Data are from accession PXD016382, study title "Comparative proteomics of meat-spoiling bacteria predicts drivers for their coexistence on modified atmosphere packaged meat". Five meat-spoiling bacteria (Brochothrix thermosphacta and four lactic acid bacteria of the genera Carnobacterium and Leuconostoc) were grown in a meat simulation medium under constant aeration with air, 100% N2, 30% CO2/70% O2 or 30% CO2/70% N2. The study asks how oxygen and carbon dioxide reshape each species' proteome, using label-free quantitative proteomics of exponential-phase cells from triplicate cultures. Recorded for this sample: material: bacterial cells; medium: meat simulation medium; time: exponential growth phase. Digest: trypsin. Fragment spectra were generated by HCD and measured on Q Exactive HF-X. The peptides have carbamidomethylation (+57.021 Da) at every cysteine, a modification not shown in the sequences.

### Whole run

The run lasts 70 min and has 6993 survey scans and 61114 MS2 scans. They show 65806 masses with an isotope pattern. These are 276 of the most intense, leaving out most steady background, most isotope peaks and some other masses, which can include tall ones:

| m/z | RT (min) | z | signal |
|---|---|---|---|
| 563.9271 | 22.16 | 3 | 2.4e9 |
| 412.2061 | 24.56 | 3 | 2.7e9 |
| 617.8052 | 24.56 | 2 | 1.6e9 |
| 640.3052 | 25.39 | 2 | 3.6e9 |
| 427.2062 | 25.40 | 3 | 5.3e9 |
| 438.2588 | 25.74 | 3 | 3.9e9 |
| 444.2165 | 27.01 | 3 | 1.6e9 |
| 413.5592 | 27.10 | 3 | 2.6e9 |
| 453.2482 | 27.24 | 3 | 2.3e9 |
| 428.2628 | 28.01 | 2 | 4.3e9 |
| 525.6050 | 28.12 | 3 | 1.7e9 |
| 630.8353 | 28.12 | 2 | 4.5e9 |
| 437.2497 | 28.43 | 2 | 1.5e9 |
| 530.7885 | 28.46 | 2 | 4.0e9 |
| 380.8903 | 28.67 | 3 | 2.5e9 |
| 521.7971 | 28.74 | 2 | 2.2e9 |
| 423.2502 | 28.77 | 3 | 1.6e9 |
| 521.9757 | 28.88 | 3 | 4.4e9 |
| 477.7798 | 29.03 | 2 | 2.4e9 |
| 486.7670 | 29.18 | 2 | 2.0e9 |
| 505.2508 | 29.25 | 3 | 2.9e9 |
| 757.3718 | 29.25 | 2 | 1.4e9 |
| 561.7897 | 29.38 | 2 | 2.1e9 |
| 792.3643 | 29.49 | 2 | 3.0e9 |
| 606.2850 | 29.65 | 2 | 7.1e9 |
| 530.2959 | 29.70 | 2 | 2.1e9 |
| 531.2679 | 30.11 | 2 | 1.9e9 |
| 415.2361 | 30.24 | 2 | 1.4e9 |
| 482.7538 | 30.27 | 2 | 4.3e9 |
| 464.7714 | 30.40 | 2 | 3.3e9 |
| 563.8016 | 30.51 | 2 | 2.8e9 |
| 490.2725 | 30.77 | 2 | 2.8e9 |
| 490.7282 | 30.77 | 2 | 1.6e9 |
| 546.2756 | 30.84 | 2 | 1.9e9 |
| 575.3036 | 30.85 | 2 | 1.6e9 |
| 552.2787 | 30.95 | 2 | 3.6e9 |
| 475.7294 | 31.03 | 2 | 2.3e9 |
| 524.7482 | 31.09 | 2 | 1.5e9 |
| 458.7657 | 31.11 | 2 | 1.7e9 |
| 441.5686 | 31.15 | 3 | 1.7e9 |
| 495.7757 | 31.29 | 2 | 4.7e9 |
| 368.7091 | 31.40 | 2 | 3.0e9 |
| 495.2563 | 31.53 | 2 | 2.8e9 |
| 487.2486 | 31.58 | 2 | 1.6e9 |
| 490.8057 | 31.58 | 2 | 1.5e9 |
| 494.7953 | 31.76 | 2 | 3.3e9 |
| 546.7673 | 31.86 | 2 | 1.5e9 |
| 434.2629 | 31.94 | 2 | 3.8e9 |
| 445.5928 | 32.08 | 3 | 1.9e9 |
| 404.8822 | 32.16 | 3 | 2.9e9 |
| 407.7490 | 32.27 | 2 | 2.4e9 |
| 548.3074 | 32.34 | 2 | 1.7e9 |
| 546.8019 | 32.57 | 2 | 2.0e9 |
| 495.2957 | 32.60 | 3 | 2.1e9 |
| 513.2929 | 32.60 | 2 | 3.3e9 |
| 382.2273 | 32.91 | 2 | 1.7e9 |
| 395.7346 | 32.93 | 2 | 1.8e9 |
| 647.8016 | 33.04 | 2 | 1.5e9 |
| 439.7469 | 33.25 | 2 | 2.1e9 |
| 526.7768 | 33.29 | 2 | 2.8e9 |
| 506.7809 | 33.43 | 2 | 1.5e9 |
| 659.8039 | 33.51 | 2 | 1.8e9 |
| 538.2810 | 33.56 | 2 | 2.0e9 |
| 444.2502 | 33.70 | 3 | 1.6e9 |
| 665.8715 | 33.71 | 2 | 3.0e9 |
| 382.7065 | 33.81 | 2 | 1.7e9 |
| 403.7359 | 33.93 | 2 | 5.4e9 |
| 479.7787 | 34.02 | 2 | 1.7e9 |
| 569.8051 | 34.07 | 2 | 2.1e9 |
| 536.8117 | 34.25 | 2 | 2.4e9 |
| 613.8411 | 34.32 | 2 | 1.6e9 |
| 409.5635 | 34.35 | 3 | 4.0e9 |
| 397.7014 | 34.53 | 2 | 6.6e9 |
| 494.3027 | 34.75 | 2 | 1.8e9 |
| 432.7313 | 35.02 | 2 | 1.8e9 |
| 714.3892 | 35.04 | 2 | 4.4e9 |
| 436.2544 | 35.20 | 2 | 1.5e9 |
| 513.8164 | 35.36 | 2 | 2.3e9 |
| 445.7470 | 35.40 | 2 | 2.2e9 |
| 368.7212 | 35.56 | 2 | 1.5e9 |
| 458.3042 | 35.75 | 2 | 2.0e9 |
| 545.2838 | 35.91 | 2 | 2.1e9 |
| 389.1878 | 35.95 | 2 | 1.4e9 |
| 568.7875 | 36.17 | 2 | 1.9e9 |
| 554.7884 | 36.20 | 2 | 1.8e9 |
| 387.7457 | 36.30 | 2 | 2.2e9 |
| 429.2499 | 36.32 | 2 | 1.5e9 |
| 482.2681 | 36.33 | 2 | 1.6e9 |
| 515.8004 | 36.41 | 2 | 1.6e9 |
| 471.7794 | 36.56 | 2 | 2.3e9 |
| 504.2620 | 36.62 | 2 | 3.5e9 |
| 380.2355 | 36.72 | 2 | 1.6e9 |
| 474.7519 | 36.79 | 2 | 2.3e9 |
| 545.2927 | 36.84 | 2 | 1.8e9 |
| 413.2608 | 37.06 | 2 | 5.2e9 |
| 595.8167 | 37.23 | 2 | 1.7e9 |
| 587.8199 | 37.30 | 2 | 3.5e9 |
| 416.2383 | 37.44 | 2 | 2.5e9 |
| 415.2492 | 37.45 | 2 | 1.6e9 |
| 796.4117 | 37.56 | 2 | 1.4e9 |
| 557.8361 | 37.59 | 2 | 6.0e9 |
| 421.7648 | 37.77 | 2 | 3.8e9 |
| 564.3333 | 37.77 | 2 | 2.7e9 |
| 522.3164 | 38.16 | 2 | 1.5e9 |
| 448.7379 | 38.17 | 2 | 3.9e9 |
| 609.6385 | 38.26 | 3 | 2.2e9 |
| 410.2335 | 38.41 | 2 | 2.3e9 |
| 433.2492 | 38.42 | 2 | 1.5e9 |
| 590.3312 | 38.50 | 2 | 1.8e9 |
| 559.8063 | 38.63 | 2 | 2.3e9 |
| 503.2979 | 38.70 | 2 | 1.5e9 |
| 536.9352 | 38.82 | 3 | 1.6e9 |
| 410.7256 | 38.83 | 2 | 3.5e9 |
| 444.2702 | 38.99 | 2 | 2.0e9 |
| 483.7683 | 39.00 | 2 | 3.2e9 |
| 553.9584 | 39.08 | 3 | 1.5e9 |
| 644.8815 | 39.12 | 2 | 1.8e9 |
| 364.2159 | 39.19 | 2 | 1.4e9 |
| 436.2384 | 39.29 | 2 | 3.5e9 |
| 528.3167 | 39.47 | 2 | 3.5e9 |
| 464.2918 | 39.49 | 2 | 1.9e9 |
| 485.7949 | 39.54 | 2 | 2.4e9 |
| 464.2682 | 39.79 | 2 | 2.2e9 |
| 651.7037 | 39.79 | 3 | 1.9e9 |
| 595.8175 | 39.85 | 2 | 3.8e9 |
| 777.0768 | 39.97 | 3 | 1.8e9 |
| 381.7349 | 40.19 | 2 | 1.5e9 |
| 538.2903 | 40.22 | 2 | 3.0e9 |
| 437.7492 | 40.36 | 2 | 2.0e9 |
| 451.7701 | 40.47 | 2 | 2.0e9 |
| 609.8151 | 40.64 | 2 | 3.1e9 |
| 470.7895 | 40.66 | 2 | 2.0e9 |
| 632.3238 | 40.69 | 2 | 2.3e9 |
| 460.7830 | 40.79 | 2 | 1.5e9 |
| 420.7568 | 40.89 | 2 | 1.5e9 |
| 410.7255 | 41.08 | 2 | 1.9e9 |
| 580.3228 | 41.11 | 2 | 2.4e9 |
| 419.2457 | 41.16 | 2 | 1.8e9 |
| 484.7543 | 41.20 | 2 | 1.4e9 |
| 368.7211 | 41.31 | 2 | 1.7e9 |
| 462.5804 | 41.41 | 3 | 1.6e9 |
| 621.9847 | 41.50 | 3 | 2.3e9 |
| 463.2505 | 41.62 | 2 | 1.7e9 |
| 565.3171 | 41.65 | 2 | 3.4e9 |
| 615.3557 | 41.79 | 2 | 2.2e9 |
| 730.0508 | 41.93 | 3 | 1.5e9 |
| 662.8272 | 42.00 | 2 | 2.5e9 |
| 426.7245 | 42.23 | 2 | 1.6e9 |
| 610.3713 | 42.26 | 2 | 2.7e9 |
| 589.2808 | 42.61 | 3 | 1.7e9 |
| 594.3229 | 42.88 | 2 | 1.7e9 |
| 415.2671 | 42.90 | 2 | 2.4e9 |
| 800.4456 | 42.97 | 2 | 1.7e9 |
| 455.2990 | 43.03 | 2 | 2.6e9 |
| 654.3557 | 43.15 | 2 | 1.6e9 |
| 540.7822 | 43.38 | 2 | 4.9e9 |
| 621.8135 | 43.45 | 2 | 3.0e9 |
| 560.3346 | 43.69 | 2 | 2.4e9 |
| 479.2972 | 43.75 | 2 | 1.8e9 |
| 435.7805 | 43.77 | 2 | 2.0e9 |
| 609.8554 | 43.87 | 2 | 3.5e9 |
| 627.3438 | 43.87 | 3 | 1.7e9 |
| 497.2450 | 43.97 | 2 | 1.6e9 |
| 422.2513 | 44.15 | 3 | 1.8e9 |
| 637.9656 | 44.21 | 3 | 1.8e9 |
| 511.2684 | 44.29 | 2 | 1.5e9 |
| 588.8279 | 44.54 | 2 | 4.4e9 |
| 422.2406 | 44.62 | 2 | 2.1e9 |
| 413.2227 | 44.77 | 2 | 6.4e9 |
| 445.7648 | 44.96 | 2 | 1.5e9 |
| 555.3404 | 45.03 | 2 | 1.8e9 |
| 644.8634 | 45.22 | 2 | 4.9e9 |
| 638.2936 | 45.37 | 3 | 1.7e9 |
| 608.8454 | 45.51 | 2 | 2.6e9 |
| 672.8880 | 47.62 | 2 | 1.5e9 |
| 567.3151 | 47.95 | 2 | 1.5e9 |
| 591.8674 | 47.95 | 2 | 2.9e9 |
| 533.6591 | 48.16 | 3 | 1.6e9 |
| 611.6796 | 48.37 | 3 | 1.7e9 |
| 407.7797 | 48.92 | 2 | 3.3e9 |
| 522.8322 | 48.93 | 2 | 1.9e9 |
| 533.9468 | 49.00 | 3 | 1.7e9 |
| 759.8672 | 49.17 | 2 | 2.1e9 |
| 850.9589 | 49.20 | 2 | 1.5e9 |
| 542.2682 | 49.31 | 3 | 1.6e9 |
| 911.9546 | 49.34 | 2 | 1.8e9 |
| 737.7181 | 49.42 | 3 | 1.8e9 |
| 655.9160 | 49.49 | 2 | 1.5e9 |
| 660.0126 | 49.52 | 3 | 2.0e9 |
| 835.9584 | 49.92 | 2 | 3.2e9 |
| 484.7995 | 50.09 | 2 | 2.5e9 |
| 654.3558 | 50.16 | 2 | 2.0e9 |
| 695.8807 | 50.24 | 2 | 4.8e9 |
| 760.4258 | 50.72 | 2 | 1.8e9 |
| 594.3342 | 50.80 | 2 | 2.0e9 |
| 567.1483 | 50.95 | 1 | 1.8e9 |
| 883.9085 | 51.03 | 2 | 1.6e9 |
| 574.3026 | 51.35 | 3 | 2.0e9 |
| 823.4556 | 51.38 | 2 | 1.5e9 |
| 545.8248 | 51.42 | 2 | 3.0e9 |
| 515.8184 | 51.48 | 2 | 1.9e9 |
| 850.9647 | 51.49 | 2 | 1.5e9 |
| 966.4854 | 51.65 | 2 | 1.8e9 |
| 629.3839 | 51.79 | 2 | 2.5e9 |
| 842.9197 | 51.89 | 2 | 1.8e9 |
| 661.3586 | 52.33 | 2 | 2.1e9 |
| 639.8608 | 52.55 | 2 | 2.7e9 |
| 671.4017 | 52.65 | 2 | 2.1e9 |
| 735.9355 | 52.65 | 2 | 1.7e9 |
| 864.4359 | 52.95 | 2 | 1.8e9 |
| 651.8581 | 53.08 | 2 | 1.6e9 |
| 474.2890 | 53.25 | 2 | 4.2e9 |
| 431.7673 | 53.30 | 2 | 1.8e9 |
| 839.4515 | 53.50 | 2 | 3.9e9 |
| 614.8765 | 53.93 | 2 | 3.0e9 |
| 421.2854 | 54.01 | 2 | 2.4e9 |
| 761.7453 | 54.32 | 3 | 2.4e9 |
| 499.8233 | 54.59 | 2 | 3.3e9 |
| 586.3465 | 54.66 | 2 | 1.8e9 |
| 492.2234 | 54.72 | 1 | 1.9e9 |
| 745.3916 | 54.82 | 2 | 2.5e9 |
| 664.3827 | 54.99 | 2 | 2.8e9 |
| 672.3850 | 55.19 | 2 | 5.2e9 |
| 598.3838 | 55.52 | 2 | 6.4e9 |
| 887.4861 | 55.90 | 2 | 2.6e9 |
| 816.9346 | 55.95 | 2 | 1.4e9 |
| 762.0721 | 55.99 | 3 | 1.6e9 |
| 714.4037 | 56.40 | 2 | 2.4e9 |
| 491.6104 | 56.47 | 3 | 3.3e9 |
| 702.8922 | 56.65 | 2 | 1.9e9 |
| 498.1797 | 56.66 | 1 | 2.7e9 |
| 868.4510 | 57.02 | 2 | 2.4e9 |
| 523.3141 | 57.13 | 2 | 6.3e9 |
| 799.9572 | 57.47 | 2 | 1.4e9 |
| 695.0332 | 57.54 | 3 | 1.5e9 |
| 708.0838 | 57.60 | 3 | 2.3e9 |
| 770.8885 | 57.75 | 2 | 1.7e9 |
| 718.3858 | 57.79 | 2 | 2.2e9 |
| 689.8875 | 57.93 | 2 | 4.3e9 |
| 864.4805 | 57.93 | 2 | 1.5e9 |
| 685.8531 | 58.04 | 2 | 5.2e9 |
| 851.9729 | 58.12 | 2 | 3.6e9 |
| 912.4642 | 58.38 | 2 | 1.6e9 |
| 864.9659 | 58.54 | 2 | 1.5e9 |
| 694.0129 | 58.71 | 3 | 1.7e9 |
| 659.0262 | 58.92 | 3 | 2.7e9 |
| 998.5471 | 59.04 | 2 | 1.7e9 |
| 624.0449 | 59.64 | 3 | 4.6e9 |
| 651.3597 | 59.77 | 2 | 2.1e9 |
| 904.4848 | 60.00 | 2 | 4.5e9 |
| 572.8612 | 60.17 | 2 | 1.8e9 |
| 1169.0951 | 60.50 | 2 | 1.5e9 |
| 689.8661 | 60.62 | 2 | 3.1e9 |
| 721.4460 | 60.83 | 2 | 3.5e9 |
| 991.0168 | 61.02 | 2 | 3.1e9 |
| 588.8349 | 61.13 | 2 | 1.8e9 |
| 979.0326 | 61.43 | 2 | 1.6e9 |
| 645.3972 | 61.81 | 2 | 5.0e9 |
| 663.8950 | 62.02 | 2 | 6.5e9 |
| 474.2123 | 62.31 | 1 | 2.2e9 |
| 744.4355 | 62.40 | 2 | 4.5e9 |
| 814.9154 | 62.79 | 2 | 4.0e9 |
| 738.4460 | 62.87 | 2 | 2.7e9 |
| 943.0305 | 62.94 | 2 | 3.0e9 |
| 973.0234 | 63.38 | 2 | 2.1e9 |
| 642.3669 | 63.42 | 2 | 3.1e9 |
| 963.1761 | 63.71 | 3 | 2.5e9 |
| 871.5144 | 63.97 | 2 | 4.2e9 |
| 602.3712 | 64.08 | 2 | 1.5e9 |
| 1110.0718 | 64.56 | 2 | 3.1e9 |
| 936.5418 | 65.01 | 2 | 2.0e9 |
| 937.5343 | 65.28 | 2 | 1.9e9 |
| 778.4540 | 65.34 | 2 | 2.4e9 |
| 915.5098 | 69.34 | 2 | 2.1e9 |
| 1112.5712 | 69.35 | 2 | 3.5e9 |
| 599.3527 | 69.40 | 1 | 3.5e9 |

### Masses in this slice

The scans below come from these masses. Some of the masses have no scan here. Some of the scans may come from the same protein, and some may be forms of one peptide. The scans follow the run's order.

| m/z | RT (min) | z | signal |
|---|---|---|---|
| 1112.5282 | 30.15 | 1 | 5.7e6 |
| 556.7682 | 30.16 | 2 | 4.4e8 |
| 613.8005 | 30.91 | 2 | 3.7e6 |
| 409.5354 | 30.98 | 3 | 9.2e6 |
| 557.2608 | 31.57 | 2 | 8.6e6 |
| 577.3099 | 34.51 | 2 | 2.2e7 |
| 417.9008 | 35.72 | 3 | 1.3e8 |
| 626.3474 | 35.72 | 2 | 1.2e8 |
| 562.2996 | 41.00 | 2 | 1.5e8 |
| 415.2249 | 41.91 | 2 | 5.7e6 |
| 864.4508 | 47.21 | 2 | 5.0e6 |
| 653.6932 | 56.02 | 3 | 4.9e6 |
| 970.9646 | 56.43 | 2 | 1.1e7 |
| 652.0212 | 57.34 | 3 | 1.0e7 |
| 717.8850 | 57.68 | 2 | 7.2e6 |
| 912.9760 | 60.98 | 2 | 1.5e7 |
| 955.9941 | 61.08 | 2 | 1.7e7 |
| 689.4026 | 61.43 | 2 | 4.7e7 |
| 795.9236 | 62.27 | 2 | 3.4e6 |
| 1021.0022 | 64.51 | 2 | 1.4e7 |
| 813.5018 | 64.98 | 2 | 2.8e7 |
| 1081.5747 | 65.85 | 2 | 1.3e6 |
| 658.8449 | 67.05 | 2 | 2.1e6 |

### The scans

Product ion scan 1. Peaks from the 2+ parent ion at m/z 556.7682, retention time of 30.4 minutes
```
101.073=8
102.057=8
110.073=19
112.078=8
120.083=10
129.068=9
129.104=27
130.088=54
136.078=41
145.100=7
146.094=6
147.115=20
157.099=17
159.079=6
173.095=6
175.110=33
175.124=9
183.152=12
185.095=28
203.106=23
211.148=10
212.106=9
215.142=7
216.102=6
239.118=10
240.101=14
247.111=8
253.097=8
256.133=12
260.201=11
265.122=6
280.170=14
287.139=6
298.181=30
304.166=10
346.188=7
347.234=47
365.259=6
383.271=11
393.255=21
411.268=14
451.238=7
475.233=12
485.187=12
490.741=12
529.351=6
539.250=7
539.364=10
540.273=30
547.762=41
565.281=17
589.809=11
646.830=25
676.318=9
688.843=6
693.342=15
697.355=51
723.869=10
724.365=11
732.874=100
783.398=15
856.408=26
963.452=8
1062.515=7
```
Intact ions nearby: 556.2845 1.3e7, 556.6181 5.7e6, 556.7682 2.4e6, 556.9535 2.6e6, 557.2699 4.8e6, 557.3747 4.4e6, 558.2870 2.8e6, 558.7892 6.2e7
First choice: QQYQNFER
Confidence: 99%
Protein: Single-stranded DNA-binding protein (ssb, A0A2R8A455)
Fragment matches: a1 101.07, immonium E 102.06, immonium F 120.08, immonium Y 136.08, y1 175.12, b2-H2O 239.12, b2-NH3 240.10, y2-NH3 287.14, y2 304.17, y3 451.24, precursor-H2O²⁺ 547.76, y4 565.28, y5-NH3 676.32, y5 693.34, y6 856.41

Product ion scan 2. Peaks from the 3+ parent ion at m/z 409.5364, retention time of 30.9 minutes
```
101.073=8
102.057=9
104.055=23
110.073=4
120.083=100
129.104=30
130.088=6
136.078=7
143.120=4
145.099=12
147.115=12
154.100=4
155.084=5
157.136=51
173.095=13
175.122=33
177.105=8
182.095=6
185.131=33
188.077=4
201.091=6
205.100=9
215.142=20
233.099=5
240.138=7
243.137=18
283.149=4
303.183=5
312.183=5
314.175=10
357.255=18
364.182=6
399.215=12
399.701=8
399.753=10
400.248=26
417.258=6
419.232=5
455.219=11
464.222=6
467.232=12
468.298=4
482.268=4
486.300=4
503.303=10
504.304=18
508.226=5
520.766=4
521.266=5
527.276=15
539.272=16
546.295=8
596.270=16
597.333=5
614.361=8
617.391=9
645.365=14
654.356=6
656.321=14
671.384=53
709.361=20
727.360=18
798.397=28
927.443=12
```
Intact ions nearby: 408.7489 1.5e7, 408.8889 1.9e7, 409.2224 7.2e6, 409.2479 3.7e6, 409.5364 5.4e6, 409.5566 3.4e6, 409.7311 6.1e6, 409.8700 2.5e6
First choice: MEEKLEYER
Confidence: 99%
Protein: a variant or close relative of GTPase HflX (hflX, A0AAW8RAT5)
Fragment matches: immonium E 102.06, immonium M 104.06, immonium Y 136.08, y1 175.12, a2 233.10, y6²⁺ 419.23, y3 467.23, y8-H2O²⁺ 539.27, y4 596.27, y5 709.36
Probably co-isolated: IALEAAEQSHR, 3+, precursor 408.89. Ions: b2 185.13, y2 312.18, y3 399.22, y4 527.28, y5 656.32, y6 727.36, y7 798.40, y8 927.44

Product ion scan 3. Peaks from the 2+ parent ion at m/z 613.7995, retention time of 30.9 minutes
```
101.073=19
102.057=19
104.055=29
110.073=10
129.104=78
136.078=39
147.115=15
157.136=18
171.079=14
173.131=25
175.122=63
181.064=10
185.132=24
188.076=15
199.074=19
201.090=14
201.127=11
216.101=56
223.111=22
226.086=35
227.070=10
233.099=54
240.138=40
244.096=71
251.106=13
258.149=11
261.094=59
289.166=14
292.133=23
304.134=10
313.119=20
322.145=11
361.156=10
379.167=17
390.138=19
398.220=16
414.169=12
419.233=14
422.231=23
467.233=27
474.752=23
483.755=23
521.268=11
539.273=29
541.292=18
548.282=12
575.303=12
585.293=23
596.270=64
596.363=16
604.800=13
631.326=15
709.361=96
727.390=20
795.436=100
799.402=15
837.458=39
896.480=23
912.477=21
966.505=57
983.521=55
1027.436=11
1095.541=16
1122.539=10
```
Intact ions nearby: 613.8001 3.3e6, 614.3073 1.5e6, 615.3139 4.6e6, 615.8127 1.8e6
The same neutral mass as scan 2, at another charge and at about the same time. Recurring here: scan 2's y1, y3, y4, y5 and y6²⁺.
First choice: MEEKLEYER
Confidence: 99%
Protein: a variant or close relative of GTPase HflX (hflX, A0AAW8RAT5)
Fragment matches: immonium E 102.06, immonium M 104.06, immonium Y 136.08, y1 175.12, a2 233.10, b4-NH3²⁺ 251.11, b2 261.09, b3 390.14, y6²⁺ 419.23, y3 467.23, y7-H2O²⁺ 474.75, y7²⁺ 483.76, y8-H2O²⁺ 539.27, y8²⁺ 548.28, y4 596.27, b5 631.33, y5 709.36, y6 837.46, y7 966.51, y8 1095.54

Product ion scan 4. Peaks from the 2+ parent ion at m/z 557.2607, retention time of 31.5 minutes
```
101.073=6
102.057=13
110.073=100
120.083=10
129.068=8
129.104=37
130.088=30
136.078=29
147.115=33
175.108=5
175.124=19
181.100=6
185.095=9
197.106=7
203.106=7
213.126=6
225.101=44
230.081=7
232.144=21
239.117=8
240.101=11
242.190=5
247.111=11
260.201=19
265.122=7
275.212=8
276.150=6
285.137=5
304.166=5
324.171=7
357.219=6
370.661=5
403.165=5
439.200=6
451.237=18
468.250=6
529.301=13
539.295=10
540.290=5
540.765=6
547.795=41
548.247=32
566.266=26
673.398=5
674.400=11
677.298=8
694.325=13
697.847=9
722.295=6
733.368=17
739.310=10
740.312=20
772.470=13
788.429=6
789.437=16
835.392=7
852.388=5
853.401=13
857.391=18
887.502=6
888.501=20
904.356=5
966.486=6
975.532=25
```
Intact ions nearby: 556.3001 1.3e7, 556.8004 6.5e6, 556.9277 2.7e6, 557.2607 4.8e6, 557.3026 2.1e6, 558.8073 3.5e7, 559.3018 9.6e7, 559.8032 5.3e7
Against scan 1, this peptide measures about 0.99 Da heavier. Shared peaks include that scan's y1, y2 and y3. Shifted by that mass: that scan's y4 to 566.27, y5 to 694.33, y6 to 857.39.
First choice: QQYQN(deam)FER
Confidence: 99%
Protein: Single-stranded DNA-binding protein (ssb, A0A2R8A455)
Fragment matches: a1 101.07, immonium E 102.06, immonium F 120.08, immonium Y 136.08, y1 175.12, b2-H2O 239.12, b2-NH3 240.10, y2 304.17, b3-NH3 403.17, y3 451.24, y4 566.27, y5-NH3 677.30, y5 694.33, y6 857.39

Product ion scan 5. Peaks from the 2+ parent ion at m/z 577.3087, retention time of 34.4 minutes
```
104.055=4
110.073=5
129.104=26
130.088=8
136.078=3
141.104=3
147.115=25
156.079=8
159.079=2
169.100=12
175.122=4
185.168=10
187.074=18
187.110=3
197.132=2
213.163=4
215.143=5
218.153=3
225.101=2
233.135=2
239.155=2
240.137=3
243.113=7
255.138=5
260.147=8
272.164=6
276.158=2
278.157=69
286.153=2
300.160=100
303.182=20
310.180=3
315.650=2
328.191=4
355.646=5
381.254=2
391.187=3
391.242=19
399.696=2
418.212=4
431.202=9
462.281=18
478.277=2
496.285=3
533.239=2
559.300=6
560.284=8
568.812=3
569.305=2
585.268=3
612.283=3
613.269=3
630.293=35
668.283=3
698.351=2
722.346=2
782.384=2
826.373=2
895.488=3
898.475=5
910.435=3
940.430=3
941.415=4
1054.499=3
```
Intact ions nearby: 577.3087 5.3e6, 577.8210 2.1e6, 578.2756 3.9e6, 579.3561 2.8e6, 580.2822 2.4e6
First choice: no reliable match

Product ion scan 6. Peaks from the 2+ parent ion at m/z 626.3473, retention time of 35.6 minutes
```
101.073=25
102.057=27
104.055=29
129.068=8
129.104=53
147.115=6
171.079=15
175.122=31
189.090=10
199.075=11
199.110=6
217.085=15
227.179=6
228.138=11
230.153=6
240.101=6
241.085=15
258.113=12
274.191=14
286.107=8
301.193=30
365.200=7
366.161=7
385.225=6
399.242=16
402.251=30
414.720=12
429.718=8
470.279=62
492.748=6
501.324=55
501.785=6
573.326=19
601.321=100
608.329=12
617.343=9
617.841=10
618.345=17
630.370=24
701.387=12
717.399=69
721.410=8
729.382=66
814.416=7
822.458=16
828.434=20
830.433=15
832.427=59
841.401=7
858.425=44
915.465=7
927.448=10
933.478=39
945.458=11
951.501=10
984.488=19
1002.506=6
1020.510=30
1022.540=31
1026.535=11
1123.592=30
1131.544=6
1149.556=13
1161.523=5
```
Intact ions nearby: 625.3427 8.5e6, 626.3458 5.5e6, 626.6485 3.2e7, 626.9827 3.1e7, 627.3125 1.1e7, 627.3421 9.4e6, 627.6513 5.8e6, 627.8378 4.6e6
First choice: KTAETLANFTR
Confidence: 90%
Protein: Single-stranded DNA-binding protein (ssb, A0A2R8A455)
Fragment matches: immonium E 102.06, y1 175.12, b2 230.15, b3 301.19, y5 608.33, precursor-H2O²⁺ 617.34, precursor-H2O²⁺+i 617.84, y6 721.41, y7 822.46, y8 951.50, y9 1022.54, y10 1123.59
Probably co-isolated: RLEAMQESTDSEVQVR, 3+, precursor 626.65. Ions: y2 274.19, b3 399.24, y3 402.25, b4 470.28, y4 501.32, b5 601.32, y5 630.37, y6 717.40, b6 729.38, y7 832.43, b7 858.43, y8 933.48, b8 945.46, y9 1020.51, y10 1149.56

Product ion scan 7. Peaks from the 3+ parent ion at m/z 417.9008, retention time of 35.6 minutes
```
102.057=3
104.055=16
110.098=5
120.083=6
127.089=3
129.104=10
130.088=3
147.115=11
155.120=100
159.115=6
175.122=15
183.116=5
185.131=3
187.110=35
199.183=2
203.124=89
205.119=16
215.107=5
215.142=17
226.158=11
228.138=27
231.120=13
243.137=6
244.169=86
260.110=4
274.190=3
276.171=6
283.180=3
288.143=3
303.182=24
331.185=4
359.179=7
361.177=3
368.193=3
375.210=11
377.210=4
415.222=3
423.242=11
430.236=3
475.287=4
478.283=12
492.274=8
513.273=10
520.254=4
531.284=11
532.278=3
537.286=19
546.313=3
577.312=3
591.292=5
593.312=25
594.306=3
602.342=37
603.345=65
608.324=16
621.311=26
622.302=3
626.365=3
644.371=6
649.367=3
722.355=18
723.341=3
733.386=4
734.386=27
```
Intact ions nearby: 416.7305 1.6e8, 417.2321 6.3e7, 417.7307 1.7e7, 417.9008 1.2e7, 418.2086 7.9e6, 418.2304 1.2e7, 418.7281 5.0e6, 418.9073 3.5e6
First choice: KTAETLANFTR
Confidence: 90%
Protein: Single-stranded DNA-binding protein (ssb, A0A2R8A455)
Fragment matches: immonium E 102.06, immonium F 120.08, y1 175.12, y2 276.17, b3-H2O 283.18, y3 423.24, b4 430.24, b5-H2O 513.27, y4-NH3 520.25, b5 531.28, y4 537.29, y5-NH3 591.29, y5 608.32, b6-H2O 626.37, b6 644.37
Probably co-isolated: VMGAVMPK, 2+, precursor 416.73. Ions: y1 147.12, b2 231.12, y2 244.17, b3 288.14, b4 359.18, y3 375.21, y6 602.34, y7 733.39

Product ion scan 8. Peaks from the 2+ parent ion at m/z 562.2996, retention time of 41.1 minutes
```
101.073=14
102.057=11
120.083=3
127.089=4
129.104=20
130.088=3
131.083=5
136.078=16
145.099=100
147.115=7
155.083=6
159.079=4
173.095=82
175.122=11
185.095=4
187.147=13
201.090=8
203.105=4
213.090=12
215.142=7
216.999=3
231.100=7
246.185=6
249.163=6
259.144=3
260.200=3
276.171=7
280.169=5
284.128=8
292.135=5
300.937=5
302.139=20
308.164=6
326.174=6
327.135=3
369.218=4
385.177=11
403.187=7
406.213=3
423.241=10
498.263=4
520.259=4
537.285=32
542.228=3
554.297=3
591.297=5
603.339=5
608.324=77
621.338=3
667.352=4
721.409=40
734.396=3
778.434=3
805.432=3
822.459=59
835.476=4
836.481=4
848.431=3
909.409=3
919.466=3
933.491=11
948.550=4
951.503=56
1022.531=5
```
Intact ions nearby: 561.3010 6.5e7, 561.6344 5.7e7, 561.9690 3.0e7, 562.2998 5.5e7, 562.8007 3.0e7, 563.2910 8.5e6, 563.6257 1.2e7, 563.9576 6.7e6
Compared with scan 6, the neutral mass is about 128.10 Da lighter. Recurring here: scan 6's y1, y5, y6, y7 and y8. Moved by the same mass: scan 6's b3 to 173.10 (b2 here).
First choice: TAETLANFTR
Confidence: 99%
Protein: Single-stranded DNA-binding protein (ssb, A0A2R8A455)
Fragment matches: immonium E 102.06, immonium F 120.08, a2 145.10, b2-H2O 155.08, b2 173.10, y1 175.12, int(TL-CO) 187.15, int(AE) 201.09, int(ET-CO) 203.11, int(ET-H2O) 213.09, int(TL) 215.14, int(ET) 231.10, y2-NH3 259.14, y2 276.17, b3-H2O 284.13, b3 302.14, b4-H2O 385.18, b4 403.19, y3-NH3 406.21, y3 423.24, b5-H2O 498.26, y4-NH3 520.26, y4 537.29, y5-NH3 591.30, y5 608.32, y6 721.41, y7-NH3 805.43, y7 822.46, b8 848.43, y8-H2O 933.49, y8 951.50

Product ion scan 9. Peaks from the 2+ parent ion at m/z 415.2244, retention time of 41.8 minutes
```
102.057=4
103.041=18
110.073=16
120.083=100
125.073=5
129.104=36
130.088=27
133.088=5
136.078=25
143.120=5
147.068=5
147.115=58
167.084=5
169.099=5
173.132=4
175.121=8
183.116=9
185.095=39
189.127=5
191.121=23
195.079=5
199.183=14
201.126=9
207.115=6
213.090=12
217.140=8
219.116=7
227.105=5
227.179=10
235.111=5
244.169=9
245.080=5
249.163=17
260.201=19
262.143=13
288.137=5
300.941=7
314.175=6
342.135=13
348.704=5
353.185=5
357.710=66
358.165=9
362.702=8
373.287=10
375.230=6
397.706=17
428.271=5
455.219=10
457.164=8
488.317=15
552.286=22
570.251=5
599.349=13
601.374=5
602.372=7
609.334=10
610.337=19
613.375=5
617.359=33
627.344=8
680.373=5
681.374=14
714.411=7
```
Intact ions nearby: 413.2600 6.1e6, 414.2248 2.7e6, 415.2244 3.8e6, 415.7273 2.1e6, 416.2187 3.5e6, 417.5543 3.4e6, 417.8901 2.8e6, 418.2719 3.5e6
First choice: DPEDLLK
Confidence: 99%
Protein: GTPase HflX (hflX, A0AAW8RAT5)
Fragment matches: immonium E 102.06, y1-H2O 129.10, y1-NH3 130.09, y1 147.12, a2 185.10, b2-H2O 195.08, b2 213.09, y2 260.20, b3 342.14, y6-H2O²⁺ 348.70, y6²⁺ 357.71, int(EDL) 358.17, y3 373.29, int(PEDL) 455.22, b4 457.16, y4 488.32, b5 570.25, y5-H2O 599.35, y5 617.36, y6 714.41

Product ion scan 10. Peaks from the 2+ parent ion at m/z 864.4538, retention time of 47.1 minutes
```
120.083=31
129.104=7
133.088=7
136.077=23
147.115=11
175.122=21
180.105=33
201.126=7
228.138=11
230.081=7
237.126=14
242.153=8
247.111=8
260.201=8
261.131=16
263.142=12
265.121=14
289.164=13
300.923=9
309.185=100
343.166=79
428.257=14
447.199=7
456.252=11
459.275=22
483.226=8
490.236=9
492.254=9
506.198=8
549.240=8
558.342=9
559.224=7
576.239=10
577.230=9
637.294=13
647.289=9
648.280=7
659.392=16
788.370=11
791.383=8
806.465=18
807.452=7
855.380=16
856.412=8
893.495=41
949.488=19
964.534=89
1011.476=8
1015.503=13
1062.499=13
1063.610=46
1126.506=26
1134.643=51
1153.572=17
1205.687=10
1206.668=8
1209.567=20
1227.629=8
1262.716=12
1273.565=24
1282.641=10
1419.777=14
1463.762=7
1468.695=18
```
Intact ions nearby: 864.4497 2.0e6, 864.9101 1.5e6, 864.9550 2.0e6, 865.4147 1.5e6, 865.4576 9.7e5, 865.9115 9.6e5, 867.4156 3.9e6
First choice: YTSNGAAVASFTVAVNR
Confidence: 99%
Protein: Single-stranded DNA-binding protein (ssb, A0A2R8A455)
Fragment matches: immonium F 120.08, immonium Y 136.08, y1 175.12, int(TV) 201.13, a2 237.13, int(AAV) 242.15, b2-H2O 247.11, b2 265.12, y2 289.16, y4 459.28, b5-NH3 506.20, y5 558.34, b6-H2O 576.24, b6-NH3 577.23, b7-H2O 647.29, b7-NH3 648.28, y6 659.39, y7 806.47, y8 893.50, y9 964.53, y10 1063.61, y11 1134.64, y12 1205.69, y13 1262.72, y15 1463.76
Probably co-isolated: IM(ox)GEEGFGNQFQDLK, 2+, precursor 864.91. Ions: y1 147.12, y2 260.20, b2 261.13, b4 447.20, y8 949.49, y10 1153.57, y13 1468.70

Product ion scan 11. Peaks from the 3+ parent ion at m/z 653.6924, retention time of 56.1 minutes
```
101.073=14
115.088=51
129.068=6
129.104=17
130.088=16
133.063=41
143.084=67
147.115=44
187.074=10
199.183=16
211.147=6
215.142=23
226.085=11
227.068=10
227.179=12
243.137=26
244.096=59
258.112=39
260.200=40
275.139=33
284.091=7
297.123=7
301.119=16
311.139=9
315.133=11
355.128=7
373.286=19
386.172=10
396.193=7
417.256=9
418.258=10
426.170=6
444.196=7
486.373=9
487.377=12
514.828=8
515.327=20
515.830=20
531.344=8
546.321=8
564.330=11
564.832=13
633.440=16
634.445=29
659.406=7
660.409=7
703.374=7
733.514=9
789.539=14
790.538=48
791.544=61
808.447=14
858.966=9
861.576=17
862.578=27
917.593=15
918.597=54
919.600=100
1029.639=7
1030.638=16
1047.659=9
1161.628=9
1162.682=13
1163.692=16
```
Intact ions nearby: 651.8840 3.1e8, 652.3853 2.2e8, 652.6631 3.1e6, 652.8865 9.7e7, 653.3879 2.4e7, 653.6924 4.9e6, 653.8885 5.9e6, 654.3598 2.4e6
First choice: IETPIMILTAKDDELEK
Confidence: 90%
Protein: Response regulator transcription factor (MX635_08090, A0AAW8R985)
Fragment matches: y1-H2O 129.10, y1-NH3 130.09, y1 147.12, a2 215.14, b2 243.14, y12²⁺ 703.37, y14²⁺ 808.45, y15²⁺ 858.97, y10 1161.63

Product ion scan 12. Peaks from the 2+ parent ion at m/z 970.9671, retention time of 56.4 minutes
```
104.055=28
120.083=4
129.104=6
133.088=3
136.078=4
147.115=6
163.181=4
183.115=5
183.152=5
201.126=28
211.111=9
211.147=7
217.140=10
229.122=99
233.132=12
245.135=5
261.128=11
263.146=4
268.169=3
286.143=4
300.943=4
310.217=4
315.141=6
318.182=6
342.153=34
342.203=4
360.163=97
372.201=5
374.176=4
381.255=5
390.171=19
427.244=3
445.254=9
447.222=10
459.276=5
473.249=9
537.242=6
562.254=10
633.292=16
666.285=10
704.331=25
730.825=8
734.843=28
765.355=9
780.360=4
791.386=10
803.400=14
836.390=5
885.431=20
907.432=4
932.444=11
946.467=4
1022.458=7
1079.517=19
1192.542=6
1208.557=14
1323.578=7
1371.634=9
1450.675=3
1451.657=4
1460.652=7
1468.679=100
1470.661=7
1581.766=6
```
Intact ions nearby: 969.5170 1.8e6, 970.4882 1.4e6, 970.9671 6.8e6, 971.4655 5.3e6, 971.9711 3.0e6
First choice: EVMLPYEFEVAADEGNK
Confidence: 99%
Protein: GTPase HflX (hflX, A0AAW8RAT5)
Fragment matches: immonium M 104.06, immonium F 120.08, y1-H2O 129.10, immonium Y 136.08, y1 147.12, int(LP-CO) 183.15, a2 201.13, b2-H2O 211.11, int(LP) 211.15, int(ML-CO) 217.14, b2 229.12, int(PY-CO) 233.13, int(ML) 245.14, int(PY) 261.13, y3 318.18, b3-H2O 342.15, b3 360.16, int(PYE) 390.17, a4 445.25, y4 447.22, b4 473.25, int(PYEF) 537.24, y5 562.25, y6 633.29, int(PYEFE) 666.29, y7 704.33, y13²⁺ 734.84, int(PYEFEV) 765.36, y14²⁺ 791.39, y8 803.40, y9 932.44, y10 1079.52, y11 1208.56, y12 1371.63, y13-H2O 1450.68, y13-NH3 1451.66, y13 1468.68, y14 1581.77

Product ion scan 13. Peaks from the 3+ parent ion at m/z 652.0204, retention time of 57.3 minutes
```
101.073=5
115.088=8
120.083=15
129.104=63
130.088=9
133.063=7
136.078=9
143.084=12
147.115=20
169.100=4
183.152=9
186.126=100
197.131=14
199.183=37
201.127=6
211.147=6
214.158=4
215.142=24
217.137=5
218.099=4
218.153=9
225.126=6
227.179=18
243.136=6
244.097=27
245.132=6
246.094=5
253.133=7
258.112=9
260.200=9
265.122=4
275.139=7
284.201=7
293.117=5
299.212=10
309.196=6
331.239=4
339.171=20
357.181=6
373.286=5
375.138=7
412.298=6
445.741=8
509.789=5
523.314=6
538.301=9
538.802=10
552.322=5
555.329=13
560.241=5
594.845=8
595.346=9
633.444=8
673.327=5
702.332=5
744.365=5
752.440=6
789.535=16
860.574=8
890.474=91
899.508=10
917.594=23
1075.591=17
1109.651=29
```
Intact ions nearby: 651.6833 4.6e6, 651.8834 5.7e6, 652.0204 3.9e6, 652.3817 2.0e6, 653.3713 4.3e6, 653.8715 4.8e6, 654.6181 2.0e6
First choice: ELNMDQIPIFTVYNKK as its M+1 isotope
Confidence: 90%
Protein: GTPase HflX (hflX, A0AAW8RAT5)
Fragment matches: immonium Q 101.07, immonium F 120.08, y1-H2O 129.10, y1-NH3 130.09, immonium Y 136.08, y1 147.12, a2 215.14, b2-H2O 225.13, b2 243.14, b3-H2O 339.17, b3 357.18, int(MDQ) 375.14, y4 552.32, y9²⁺ 555.33, y6 752.44, y7 899.51, y9 1109.65

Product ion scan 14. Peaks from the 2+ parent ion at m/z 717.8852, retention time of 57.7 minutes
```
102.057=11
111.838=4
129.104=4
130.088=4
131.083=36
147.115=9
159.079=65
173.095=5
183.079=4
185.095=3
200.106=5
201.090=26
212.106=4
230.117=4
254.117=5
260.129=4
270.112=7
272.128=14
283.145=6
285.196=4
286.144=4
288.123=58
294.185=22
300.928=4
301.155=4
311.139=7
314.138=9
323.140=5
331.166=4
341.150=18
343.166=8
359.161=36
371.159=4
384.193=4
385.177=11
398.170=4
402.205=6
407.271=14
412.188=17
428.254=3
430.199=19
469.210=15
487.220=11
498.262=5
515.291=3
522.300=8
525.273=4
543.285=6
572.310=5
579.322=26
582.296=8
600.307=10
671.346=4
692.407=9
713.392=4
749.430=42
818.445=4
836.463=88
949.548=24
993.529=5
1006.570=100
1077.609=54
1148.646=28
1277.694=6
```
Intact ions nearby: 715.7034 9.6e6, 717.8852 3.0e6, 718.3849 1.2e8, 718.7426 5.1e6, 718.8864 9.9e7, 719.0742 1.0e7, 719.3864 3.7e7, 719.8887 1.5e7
First choice: unknown

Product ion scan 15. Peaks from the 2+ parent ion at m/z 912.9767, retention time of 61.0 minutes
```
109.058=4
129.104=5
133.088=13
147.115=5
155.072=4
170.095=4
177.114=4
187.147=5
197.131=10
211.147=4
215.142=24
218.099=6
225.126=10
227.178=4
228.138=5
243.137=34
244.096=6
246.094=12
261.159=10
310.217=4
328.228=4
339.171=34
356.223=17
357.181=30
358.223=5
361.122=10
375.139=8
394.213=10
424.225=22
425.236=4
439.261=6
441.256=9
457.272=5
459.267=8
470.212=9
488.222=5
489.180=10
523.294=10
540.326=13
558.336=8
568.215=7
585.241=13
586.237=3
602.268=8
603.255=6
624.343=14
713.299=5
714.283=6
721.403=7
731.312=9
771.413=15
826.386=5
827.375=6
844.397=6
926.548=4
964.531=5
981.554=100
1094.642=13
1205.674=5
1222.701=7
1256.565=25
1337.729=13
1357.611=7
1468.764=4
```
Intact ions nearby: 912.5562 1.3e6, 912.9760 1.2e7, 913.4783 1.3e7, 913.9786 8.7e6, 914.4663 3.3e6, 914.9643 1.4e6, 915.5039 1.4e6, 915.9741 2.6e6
First choice: ELNMDQIPIFTVYNK
Confidence: 99%
Protein: GTPase HflX (hflX, A0AAW8RAT5)
Fragment matches: y1-H2O 129.10, y1 147.12, int(IP) 211.15, a2 215.14, int(NM-CO) 218.10, b2-H2O 225.13, int(LN) 228.14, b2 243.14, int(DQ) 244.10, int(NM) 246.09, y2 261.16, b3-H2O 339.17, b3 357.18, int(NMD) 361.12, int(MDQ) 375.14, y3 424.23, int(PIFT) 459.27, b4-H2O 470.21, b4 488.22, int(NMDQ) 489.18, y4 523.29, int(PIFTV) 558.34, b5-H2O 585.24, b5 603.26, y5 624.34, b6-H2O 713.30, b6-NH3 714.28, int(PIFTVY) 721.40, b6 731.31, y6 771.41, b7-H2O 826.39, b7-NH3 827.38, b7 844.40, y8-NH3 964.53, y8 981.55, y9 1094.64, y10-NH3 1205.67, y10 1222.70, y11 1337.73, y12 1468.76

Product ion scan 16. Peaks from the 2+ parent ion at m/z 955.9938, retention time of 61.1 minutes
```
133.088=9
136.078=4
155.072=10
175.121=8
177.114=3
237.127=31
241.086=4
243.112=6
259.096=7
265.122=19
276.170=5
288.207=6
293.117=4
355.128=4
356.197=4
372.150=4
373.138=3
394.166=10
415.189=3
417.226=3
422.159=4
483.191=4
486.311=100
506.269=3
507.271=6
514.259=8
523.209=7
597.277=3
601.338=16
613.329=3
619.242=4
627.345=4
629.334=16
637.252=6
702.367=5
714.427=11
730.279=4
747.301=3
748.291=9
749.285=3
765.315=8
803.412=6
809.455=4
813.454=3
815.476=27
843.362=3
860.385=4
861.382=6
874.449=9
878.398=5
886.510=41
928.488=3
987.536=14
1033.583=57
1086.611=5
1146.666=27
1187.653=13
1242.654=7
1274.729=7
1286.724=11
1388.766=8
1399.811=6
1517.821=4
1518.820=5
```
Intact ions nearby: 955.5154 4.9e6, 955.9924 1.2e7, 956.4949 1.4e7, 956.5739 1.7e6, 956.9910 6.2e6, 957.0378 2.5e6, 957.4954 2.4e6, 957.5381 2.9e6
First choice: TYEENQLFATLDPLTR
Confidence: 99%
Protein: GTPase HflX (hflX, A0AAW8RAT5)
Fragment matches: immonium Y 136.08, y1 175.12, a2 237.13, int(EE-H2O) 241.09, int(NQ) 243.11, int(EE) 259.10, b2 265.12, y2 276.17, int(YE) 293.12, int(EEN-H2O) 355.13, int(NQL) 356.20, int(EEN) 373.14, b3 394.17, int(YEE) 422.16, y4 486.31, b4 523.21, y5 601.34, b5-H2O 619.24, b5 637.25, y6 714.43, b6-H2O 747.30, b6-NH3 748.29, b6 765.32, y7 815.48, b7-H2O 860.39, b7-NH3 861.38, b7 878.40, y8 886.51, y9 1033.58, y10 1146.67, y11 1274.73, y12 1388.77, y13 1517.82, y13+i 1518.82

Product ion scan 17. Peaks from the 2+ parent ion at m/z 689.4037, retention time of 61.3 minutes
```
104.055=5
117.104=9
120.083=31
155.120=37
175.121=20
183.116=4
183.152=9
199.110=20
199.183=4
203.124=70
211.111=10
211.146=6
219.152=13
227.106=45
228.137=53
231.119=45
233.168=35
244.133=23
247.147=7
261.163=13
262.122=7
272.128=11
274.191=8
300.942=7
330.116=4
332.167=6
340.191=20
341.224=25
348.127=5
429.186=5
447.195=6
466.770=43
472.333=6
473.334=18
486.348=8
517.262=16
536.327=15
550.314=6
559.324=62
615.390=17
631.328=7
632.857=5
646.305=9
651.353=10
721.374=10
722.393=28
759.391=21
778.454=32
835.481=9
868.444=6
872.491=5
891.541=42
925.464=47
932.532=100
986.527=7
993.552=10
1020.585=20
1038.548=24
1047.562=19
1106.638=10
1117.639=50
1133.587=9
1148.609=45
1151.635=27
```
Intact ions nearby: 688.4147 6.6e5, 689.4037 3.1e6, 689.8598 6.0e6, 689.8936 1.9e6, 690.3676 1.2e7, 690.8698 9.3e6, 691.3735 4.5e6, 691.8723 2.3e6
First choice: IFPELYEVIVR
Confidence: 99%
Protein: Response regulator transcription factor (MX635_08090, A0AAW8R985)
Fragment matches: immonium F 120.08, y1 175.12, a2 233.17, b2 261.16, y2 274.19, int(PEL) 340.19, y4 486.35, y9-H2O²⁺ 550.31, y9²⁺ 559.32, y5 615.39, y10²⁺ 632.86, y6 778.45, y7 891.54, y8 1020.59, y9 1117.64
Probably co-isolated: VMTDPIADFLTR, 2+, precursor 689.87. Ions: b2 231.12, b3 332.17, b4 447.20, y4 536.33, y5 651.35, y6 722.39, y7 835.48, y8 932.53, y9 1047.56, y10 1148.61

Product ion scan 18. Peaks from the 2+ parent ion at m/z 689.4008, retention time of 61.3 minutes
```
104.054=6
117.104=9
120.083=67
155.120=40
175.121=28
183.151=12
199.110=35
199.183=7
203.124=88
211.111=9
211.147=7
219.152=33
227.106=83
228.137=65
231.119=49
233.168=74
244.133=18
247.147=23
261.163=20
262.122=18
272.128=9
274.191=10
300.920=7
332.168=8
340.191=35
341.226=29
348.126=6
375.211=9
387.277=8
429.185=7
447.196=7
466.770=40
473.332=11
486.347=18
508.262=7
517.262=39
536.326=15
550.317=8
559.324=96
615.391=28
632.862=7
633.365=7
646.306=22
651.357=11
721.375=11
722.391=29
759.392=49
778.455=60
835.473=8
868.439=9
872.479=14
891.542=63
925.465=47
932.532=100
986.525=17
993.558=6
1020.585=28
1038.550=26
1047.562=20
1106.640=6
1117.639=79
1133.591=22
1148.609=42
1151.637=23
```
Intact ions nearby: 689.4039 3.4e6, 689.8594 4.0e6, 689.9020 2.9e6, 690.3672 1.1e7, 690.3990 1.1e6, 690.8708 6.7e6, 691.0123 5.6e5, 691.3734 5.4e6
Same precursor as scan 17 and at about the same time. Shared peaks include scan 17's y4, y5, y6, y7, y8, y9, y9²⁺ and y10²⁺.
First choice: IFPELYEVIVR
Confidence: 99%
Protein: Response regulator transcription factor (MX635_08090, A0AAW8R985)
Fragment matches: immonium F 120.08, y1 175.12, a2 233.17, b2 261.16, y2 274.19, int(PEL) 340.19, y3 387.28, y4 486.35, y9-H2O²⁺ 550.32, y9²⁺ 559.32, y5 615.39, y10²⁺ 632.86, y10²⁺+i 633.37, y6 778.46, y7 891.54, y8 1020.59, y9 1117.64
Probably co-isolated: VMTDPIADFLTR, 2+, precursor 689.87. Ions: b2 231.12, b3 332.17, b4 447.20, y4 536.33, y5 651.36, y6 722.39, y7 835.47, y8 932.53, y9 1047.56, y10 1148.61

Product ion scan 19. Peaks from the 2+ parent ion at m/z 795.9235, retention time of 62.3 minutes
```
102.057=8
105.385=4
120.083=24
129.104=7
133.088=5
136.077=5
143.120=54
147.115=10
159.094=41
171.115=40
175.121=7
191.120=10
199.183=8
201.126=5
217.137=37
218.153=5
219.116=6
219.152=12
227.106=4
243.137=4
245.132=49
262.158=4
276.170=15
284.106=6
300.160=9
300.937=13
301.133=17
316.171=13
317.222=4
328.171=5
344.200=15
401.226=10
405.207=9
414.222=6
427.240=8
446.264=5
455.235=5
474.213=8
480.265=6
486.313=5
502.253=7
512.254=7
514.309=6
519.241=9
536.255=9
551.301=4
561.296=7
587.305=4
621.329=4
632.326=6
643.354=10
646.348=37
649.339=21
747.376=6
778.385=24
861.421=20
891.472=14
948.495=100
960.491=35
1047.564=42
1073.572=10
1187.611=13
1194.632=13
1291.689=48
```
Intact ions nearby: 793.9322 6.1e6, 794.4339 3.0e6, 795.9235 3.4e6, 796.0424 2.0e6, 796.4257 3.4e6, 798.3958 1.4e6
First choice: GIEPFVGLELMETR
Confidence: 99%
Protein: Putative 3-methyladenine DNA glycosylase (CKN69_09590, A0A7Z8CYX2)
Fragment matches: immonium E 102.06, immonium F 120.08, a2 143.12, b2 171.12, y1 175.12, int(PF-CO) 217.14, int(EP) 227.11, int(IE) 243.14, int(PF) 245.13, y2 276.17, b3 300.16, int(PFV) 344.20, int(PFVG) 401.23, int(PFVGL) 514.31, y4 536.26, b6 643.35, y11²⁺ 646.35, y5 649.34, y6 778.39, y7 891.47, y8 948.50, y9 1047.56, y10 1194.63, y11 1291.69
Probably co-isolated: AFWNIVNWDEVAK, 2+, precursor 796.41. Ions: y1 147.12, y2 218.15, b2 219.12, y3 317.22, y4 446.26, b4 519.24, y5 561.30, b5 632.33, y6 747.38, y7 861.42, y8 960.49, y9 1073.57

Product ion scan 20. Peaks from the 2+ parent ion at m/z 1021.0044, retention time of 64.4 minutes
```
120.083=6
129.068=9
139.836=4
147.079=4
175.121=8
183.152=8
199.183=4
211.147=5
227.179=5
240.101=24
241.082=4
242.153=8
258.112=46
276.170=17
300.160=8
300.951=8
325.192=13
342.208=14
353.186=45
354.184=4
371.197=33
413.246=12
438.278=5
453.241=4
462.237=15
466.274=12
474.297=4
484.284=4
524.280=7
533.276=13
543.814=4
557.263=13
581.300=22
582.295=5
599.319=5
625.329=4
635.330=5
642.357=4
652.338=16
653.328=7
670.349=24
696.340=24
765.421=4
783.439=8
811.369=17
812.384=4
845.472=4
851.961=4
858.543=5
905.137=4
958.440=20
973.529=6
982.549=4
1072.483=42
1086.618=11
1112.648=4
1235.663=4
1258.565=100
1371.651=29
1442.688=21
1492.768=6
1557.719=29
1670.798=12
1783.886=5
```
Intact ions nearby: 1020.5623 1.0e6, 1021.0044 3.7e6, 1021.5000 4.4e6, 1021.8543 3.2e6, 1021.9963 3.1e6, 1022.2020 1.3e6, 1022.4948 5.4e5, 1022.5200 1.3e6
First choice: EQLLDAIWNFDYAGETR
Confidence: 99%
Protein: Response regulator transcription factor (MX635_08090, A0AAW8R985)
Fragment matches: immonium F 120.08, int(AG) 129.07, y1 175.12, int(LL-CO) 199.18, int(LL) 227.18, b2-H2O 240.10, b2-NH3 241.08, int(QL) 242.15, b2 258.11, y2 276.17, int(LDA) 300.16, int(LLD) 342.21, b3-H2O 353.19, b3 371.20, int(LLDA) 413.25, y4 462.24, b4-H2O 466.27, b4 484.28, y5 533.28, b5-H2O 581.30, a6 642.36, b6-H2O 652.34, b6-NH3 653.33, b6 670.35, y6 696.34, b7-H2O 765.42, b7 783.44, y7 811.37, y8 958.44, y9 1072.48, y10 1258.57, y11 1371.65, y12 1442.69, y13 1557.72, y14 1670.80, y15 1783.89

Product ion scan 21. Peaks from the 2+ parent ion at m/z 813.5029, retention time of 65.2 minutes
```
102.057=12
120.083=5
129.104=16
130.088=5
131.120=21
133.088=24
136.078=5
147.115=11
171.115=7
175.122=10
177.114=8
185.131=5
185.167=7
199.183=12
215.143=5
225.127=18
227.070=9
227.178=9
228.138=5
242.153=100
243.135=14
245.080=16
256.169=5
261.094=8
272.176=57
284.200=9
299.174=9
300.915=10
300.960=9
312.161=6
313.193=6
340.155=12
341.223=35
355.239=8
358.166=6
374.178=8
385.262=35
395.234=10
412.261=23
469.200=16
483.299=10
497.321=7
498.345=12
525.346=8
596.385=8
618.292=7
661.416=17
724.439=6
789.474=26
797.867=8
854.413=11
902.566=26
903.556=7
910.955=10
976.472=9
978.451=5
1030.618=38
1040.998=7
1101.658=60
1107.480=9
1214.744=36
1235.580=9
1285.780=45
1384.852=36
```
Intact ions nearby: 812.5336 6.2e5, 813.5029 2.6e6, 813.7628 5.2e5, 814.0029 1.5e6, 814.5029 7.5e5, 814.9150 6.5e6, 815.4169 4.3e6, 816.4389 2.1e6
First choice: LQVALAQLQYLLPR
Confidence: 99%
Protein: GTPase HflX (hflX, A0AAW8RAT5)
Fragment matches: immonium Y 136.08, int(VA) 171.12, y1 175.12, int(AL) 185.13, int(LL-CO) 199.18, b2-NH3 225.13, int(LL) 227.18, int(QV) 228.14, b2 242.15, int(ALA) 256.17, y2 272.18, int(VAL) 284.20, int(QVA) 299.17, int(LAQ) 313.19, b3 341.22, int(VALA) 355.24, y3 385.26, b4-NH3 395.23, b4 412.26, y4 498.35, b5 525.35, b6 596.39, y5 661.42, b7 724.44, y6 789.47, y7 902.57, y8 1030.62, y9 1101.66, y10 1214.74, y11 1285.78, y12 1384.85

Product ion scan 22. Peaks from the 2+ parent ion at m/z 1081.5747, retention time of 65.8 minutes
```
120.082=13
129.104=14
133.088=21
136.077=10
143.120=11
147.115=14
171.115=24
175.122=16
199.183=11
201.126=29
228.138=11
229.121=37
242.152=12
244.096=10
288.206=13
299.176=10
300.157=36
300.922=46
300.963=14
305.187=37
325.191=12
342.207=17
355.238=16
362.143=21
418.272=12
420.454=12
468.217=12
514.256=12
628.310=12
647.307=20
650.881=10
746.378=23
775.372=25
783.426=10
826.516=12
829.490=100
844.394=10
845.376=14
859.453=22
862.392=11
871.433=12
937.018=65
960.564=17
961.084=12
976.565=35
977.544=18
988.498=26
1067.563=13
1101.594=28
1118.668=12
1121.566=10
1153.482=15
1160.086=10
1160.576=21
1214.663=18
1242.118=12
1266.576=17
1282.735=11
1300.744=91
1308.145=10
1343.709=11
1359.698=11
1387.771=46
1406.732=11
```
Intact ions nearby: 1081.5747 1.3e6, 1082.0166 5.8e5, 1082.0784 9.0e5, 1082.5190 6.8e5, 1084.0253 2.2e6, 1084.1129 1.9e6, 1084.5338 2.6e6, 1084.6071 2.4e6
First choice: DLLN(deam)GNFSPNLFPNSLISAK
Confidence: 95%
Protein: GTPase HflX (hflX, A0AAW8RAT5)
Fragment matches: immonium F 120.08, y1-H2O 129.10, y1 147.12, a2 201.13, b2 229.12, y3 305.19, int(PNL) 325.19, b3 342.21, y4 418.27, b5 514.26, y12²⁺ 650.88, b7 775.37, y8 829.49, b8-H2O 844.39, b8-NH3 845.38, y9 976.57, y12-H2O 1282.74, y12 1300.74, y13 1387.77

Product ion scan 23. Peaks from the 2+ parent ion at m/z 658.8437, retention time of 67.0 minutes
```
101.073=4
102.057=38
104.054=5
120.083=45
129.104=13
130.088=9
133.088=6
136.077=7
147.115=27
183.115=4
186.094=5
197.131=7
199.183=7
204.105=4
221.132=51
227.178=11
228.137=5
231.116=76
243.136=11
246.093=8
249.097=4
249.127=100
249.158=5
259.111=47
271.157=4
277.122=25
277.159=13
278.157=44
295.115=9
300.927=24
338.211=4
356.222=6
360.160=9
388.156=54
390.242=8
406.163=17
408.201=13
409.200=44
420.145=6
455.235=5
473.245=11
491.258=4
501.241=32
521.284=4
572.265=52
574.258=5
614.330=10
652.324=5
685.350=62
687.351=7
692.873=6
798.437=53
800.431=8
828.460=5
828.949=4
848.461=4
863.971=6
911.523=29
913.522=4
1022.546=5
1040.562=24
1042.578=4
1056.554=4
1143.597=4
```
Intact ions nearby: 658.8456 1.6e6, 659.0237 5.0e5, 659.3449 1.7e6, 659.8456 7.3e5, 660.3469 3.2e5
First choice: EFELLLYMMK
Confidence: 99%
Protein: Response regulator transcription factor (MX635_08090, A0AAW8R985)
Fragment matches: a1 102.06, immonium M 104.05, immonium F 120.08, y1-H2O 129.10, y1-NH3 130.09, immonium Y 136.08, y1 147.12, int(LL-CO) 199.18, int(LL) 227.18, int(EL) 243.14, a2 249.13, b2-H2O 259.11, b2 277.12, int(LY) 277.16, y2 278.16, int(YM) 295.12, int(ELL-H2O) 338.21, int(ELL) 356.22, b3-H2O 388.16, int(LLY) 390.24, b3 406.16, int(LYM) 408.20, y3 409.20, b4-H2O 501.24, int(LLYM) 521.28, y4 572.27, b5-H2O 614.33, y5 685.35, y6 798.44, y7 911.52, y8 1040.56

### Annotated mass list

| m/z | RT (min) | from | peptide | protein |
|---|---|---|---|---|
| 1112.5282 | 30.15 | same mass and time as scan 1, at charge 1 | QQYQNFER | ssb |
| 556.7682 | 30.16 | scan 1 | QQYQNFER | ssb |
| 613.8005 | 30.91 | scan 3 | MEEKLEYER | a variant or close relative of hflX |
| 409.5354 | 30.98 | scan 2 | MEEKLEYER | a variant or close relative of hflX |
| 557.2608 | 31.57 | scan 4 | QQYQN(deam)FER | ssb |
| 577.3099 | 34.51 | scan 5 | unknown | - |
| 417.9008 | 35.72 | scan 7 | KTAETLANFTR | ssb |
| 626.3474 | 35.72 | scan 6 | KTAETLANFTR | ssb |
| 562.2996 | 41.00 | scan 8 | TAETLANFTR | ssb |
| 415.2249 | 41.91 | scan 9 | DPEDLLK | hflX |
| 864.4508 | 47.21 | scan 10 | YTSNGAAVASFTVAVNR | ssb |
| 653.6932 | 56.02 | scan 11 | IETPIMILTAKDDELEK | Response regulator transcription factor (A0AAW8R985) |
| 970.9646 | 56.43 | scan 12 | EVMLPYEFEVAADEGNK | hflX |
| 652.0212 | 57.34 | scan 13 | ELNMDQIPIFTVYNKK as its M+1 isotope | hflX |
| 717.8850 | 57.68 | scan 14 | unknown | - |
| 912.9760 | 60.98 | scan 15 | ELNMDQIPIFTVYNK | hflX |
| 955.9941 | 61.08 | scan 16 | TYEENQLFATLDPLTR | hflX |
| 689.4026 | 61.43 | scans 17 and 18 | IFPELYEVIVR | Response regulator transcription factor (A0AAW8R985) |
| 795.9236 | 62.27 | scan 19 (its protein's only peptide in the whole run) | GIEPFVGLELMETR | Putative 3-methyladenine DNA glycosylase (A0A7Z8CYX2) (rests on one peptide) |
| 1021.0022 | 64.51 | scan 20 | EQLLDAIWNFDYAGETR | Response regulator transcription factor (A0AAW8R985) |
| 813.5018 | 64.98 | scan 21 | LQVALAQLQYLLPR | hflX |
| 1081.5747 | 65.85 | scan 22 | DLLN(deam)GNFSPNLFPNSLISAK | hflX |
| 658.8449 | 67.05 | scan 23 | EFELLLYMMK | Response regulator transcription factor (A0AAW8R985) |

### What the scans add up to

- Scans 1, 4, 6, 7, 8 and 10: 4 peptides of Single-stranded DNA-binding protein (ssb, A0A2R8A455). These scans cover residues 19-35, 56-66 and 163-170 of its 191 residues.
- Scans 2, 3, 9, 12, 13, 15, 16, 21 and 22: 8 peptides of GTPase HflX (hflX, A0AAW8RAT5) or of its close relatives.
- Scans 11, 17, 18, 20 and 23: 4 peptides of Response regulator transcription factor (MX635_08090, A0AAW8R985). These scans cover residues 73-89, 148-158, 168-177 and 186-202 of its 239 residues.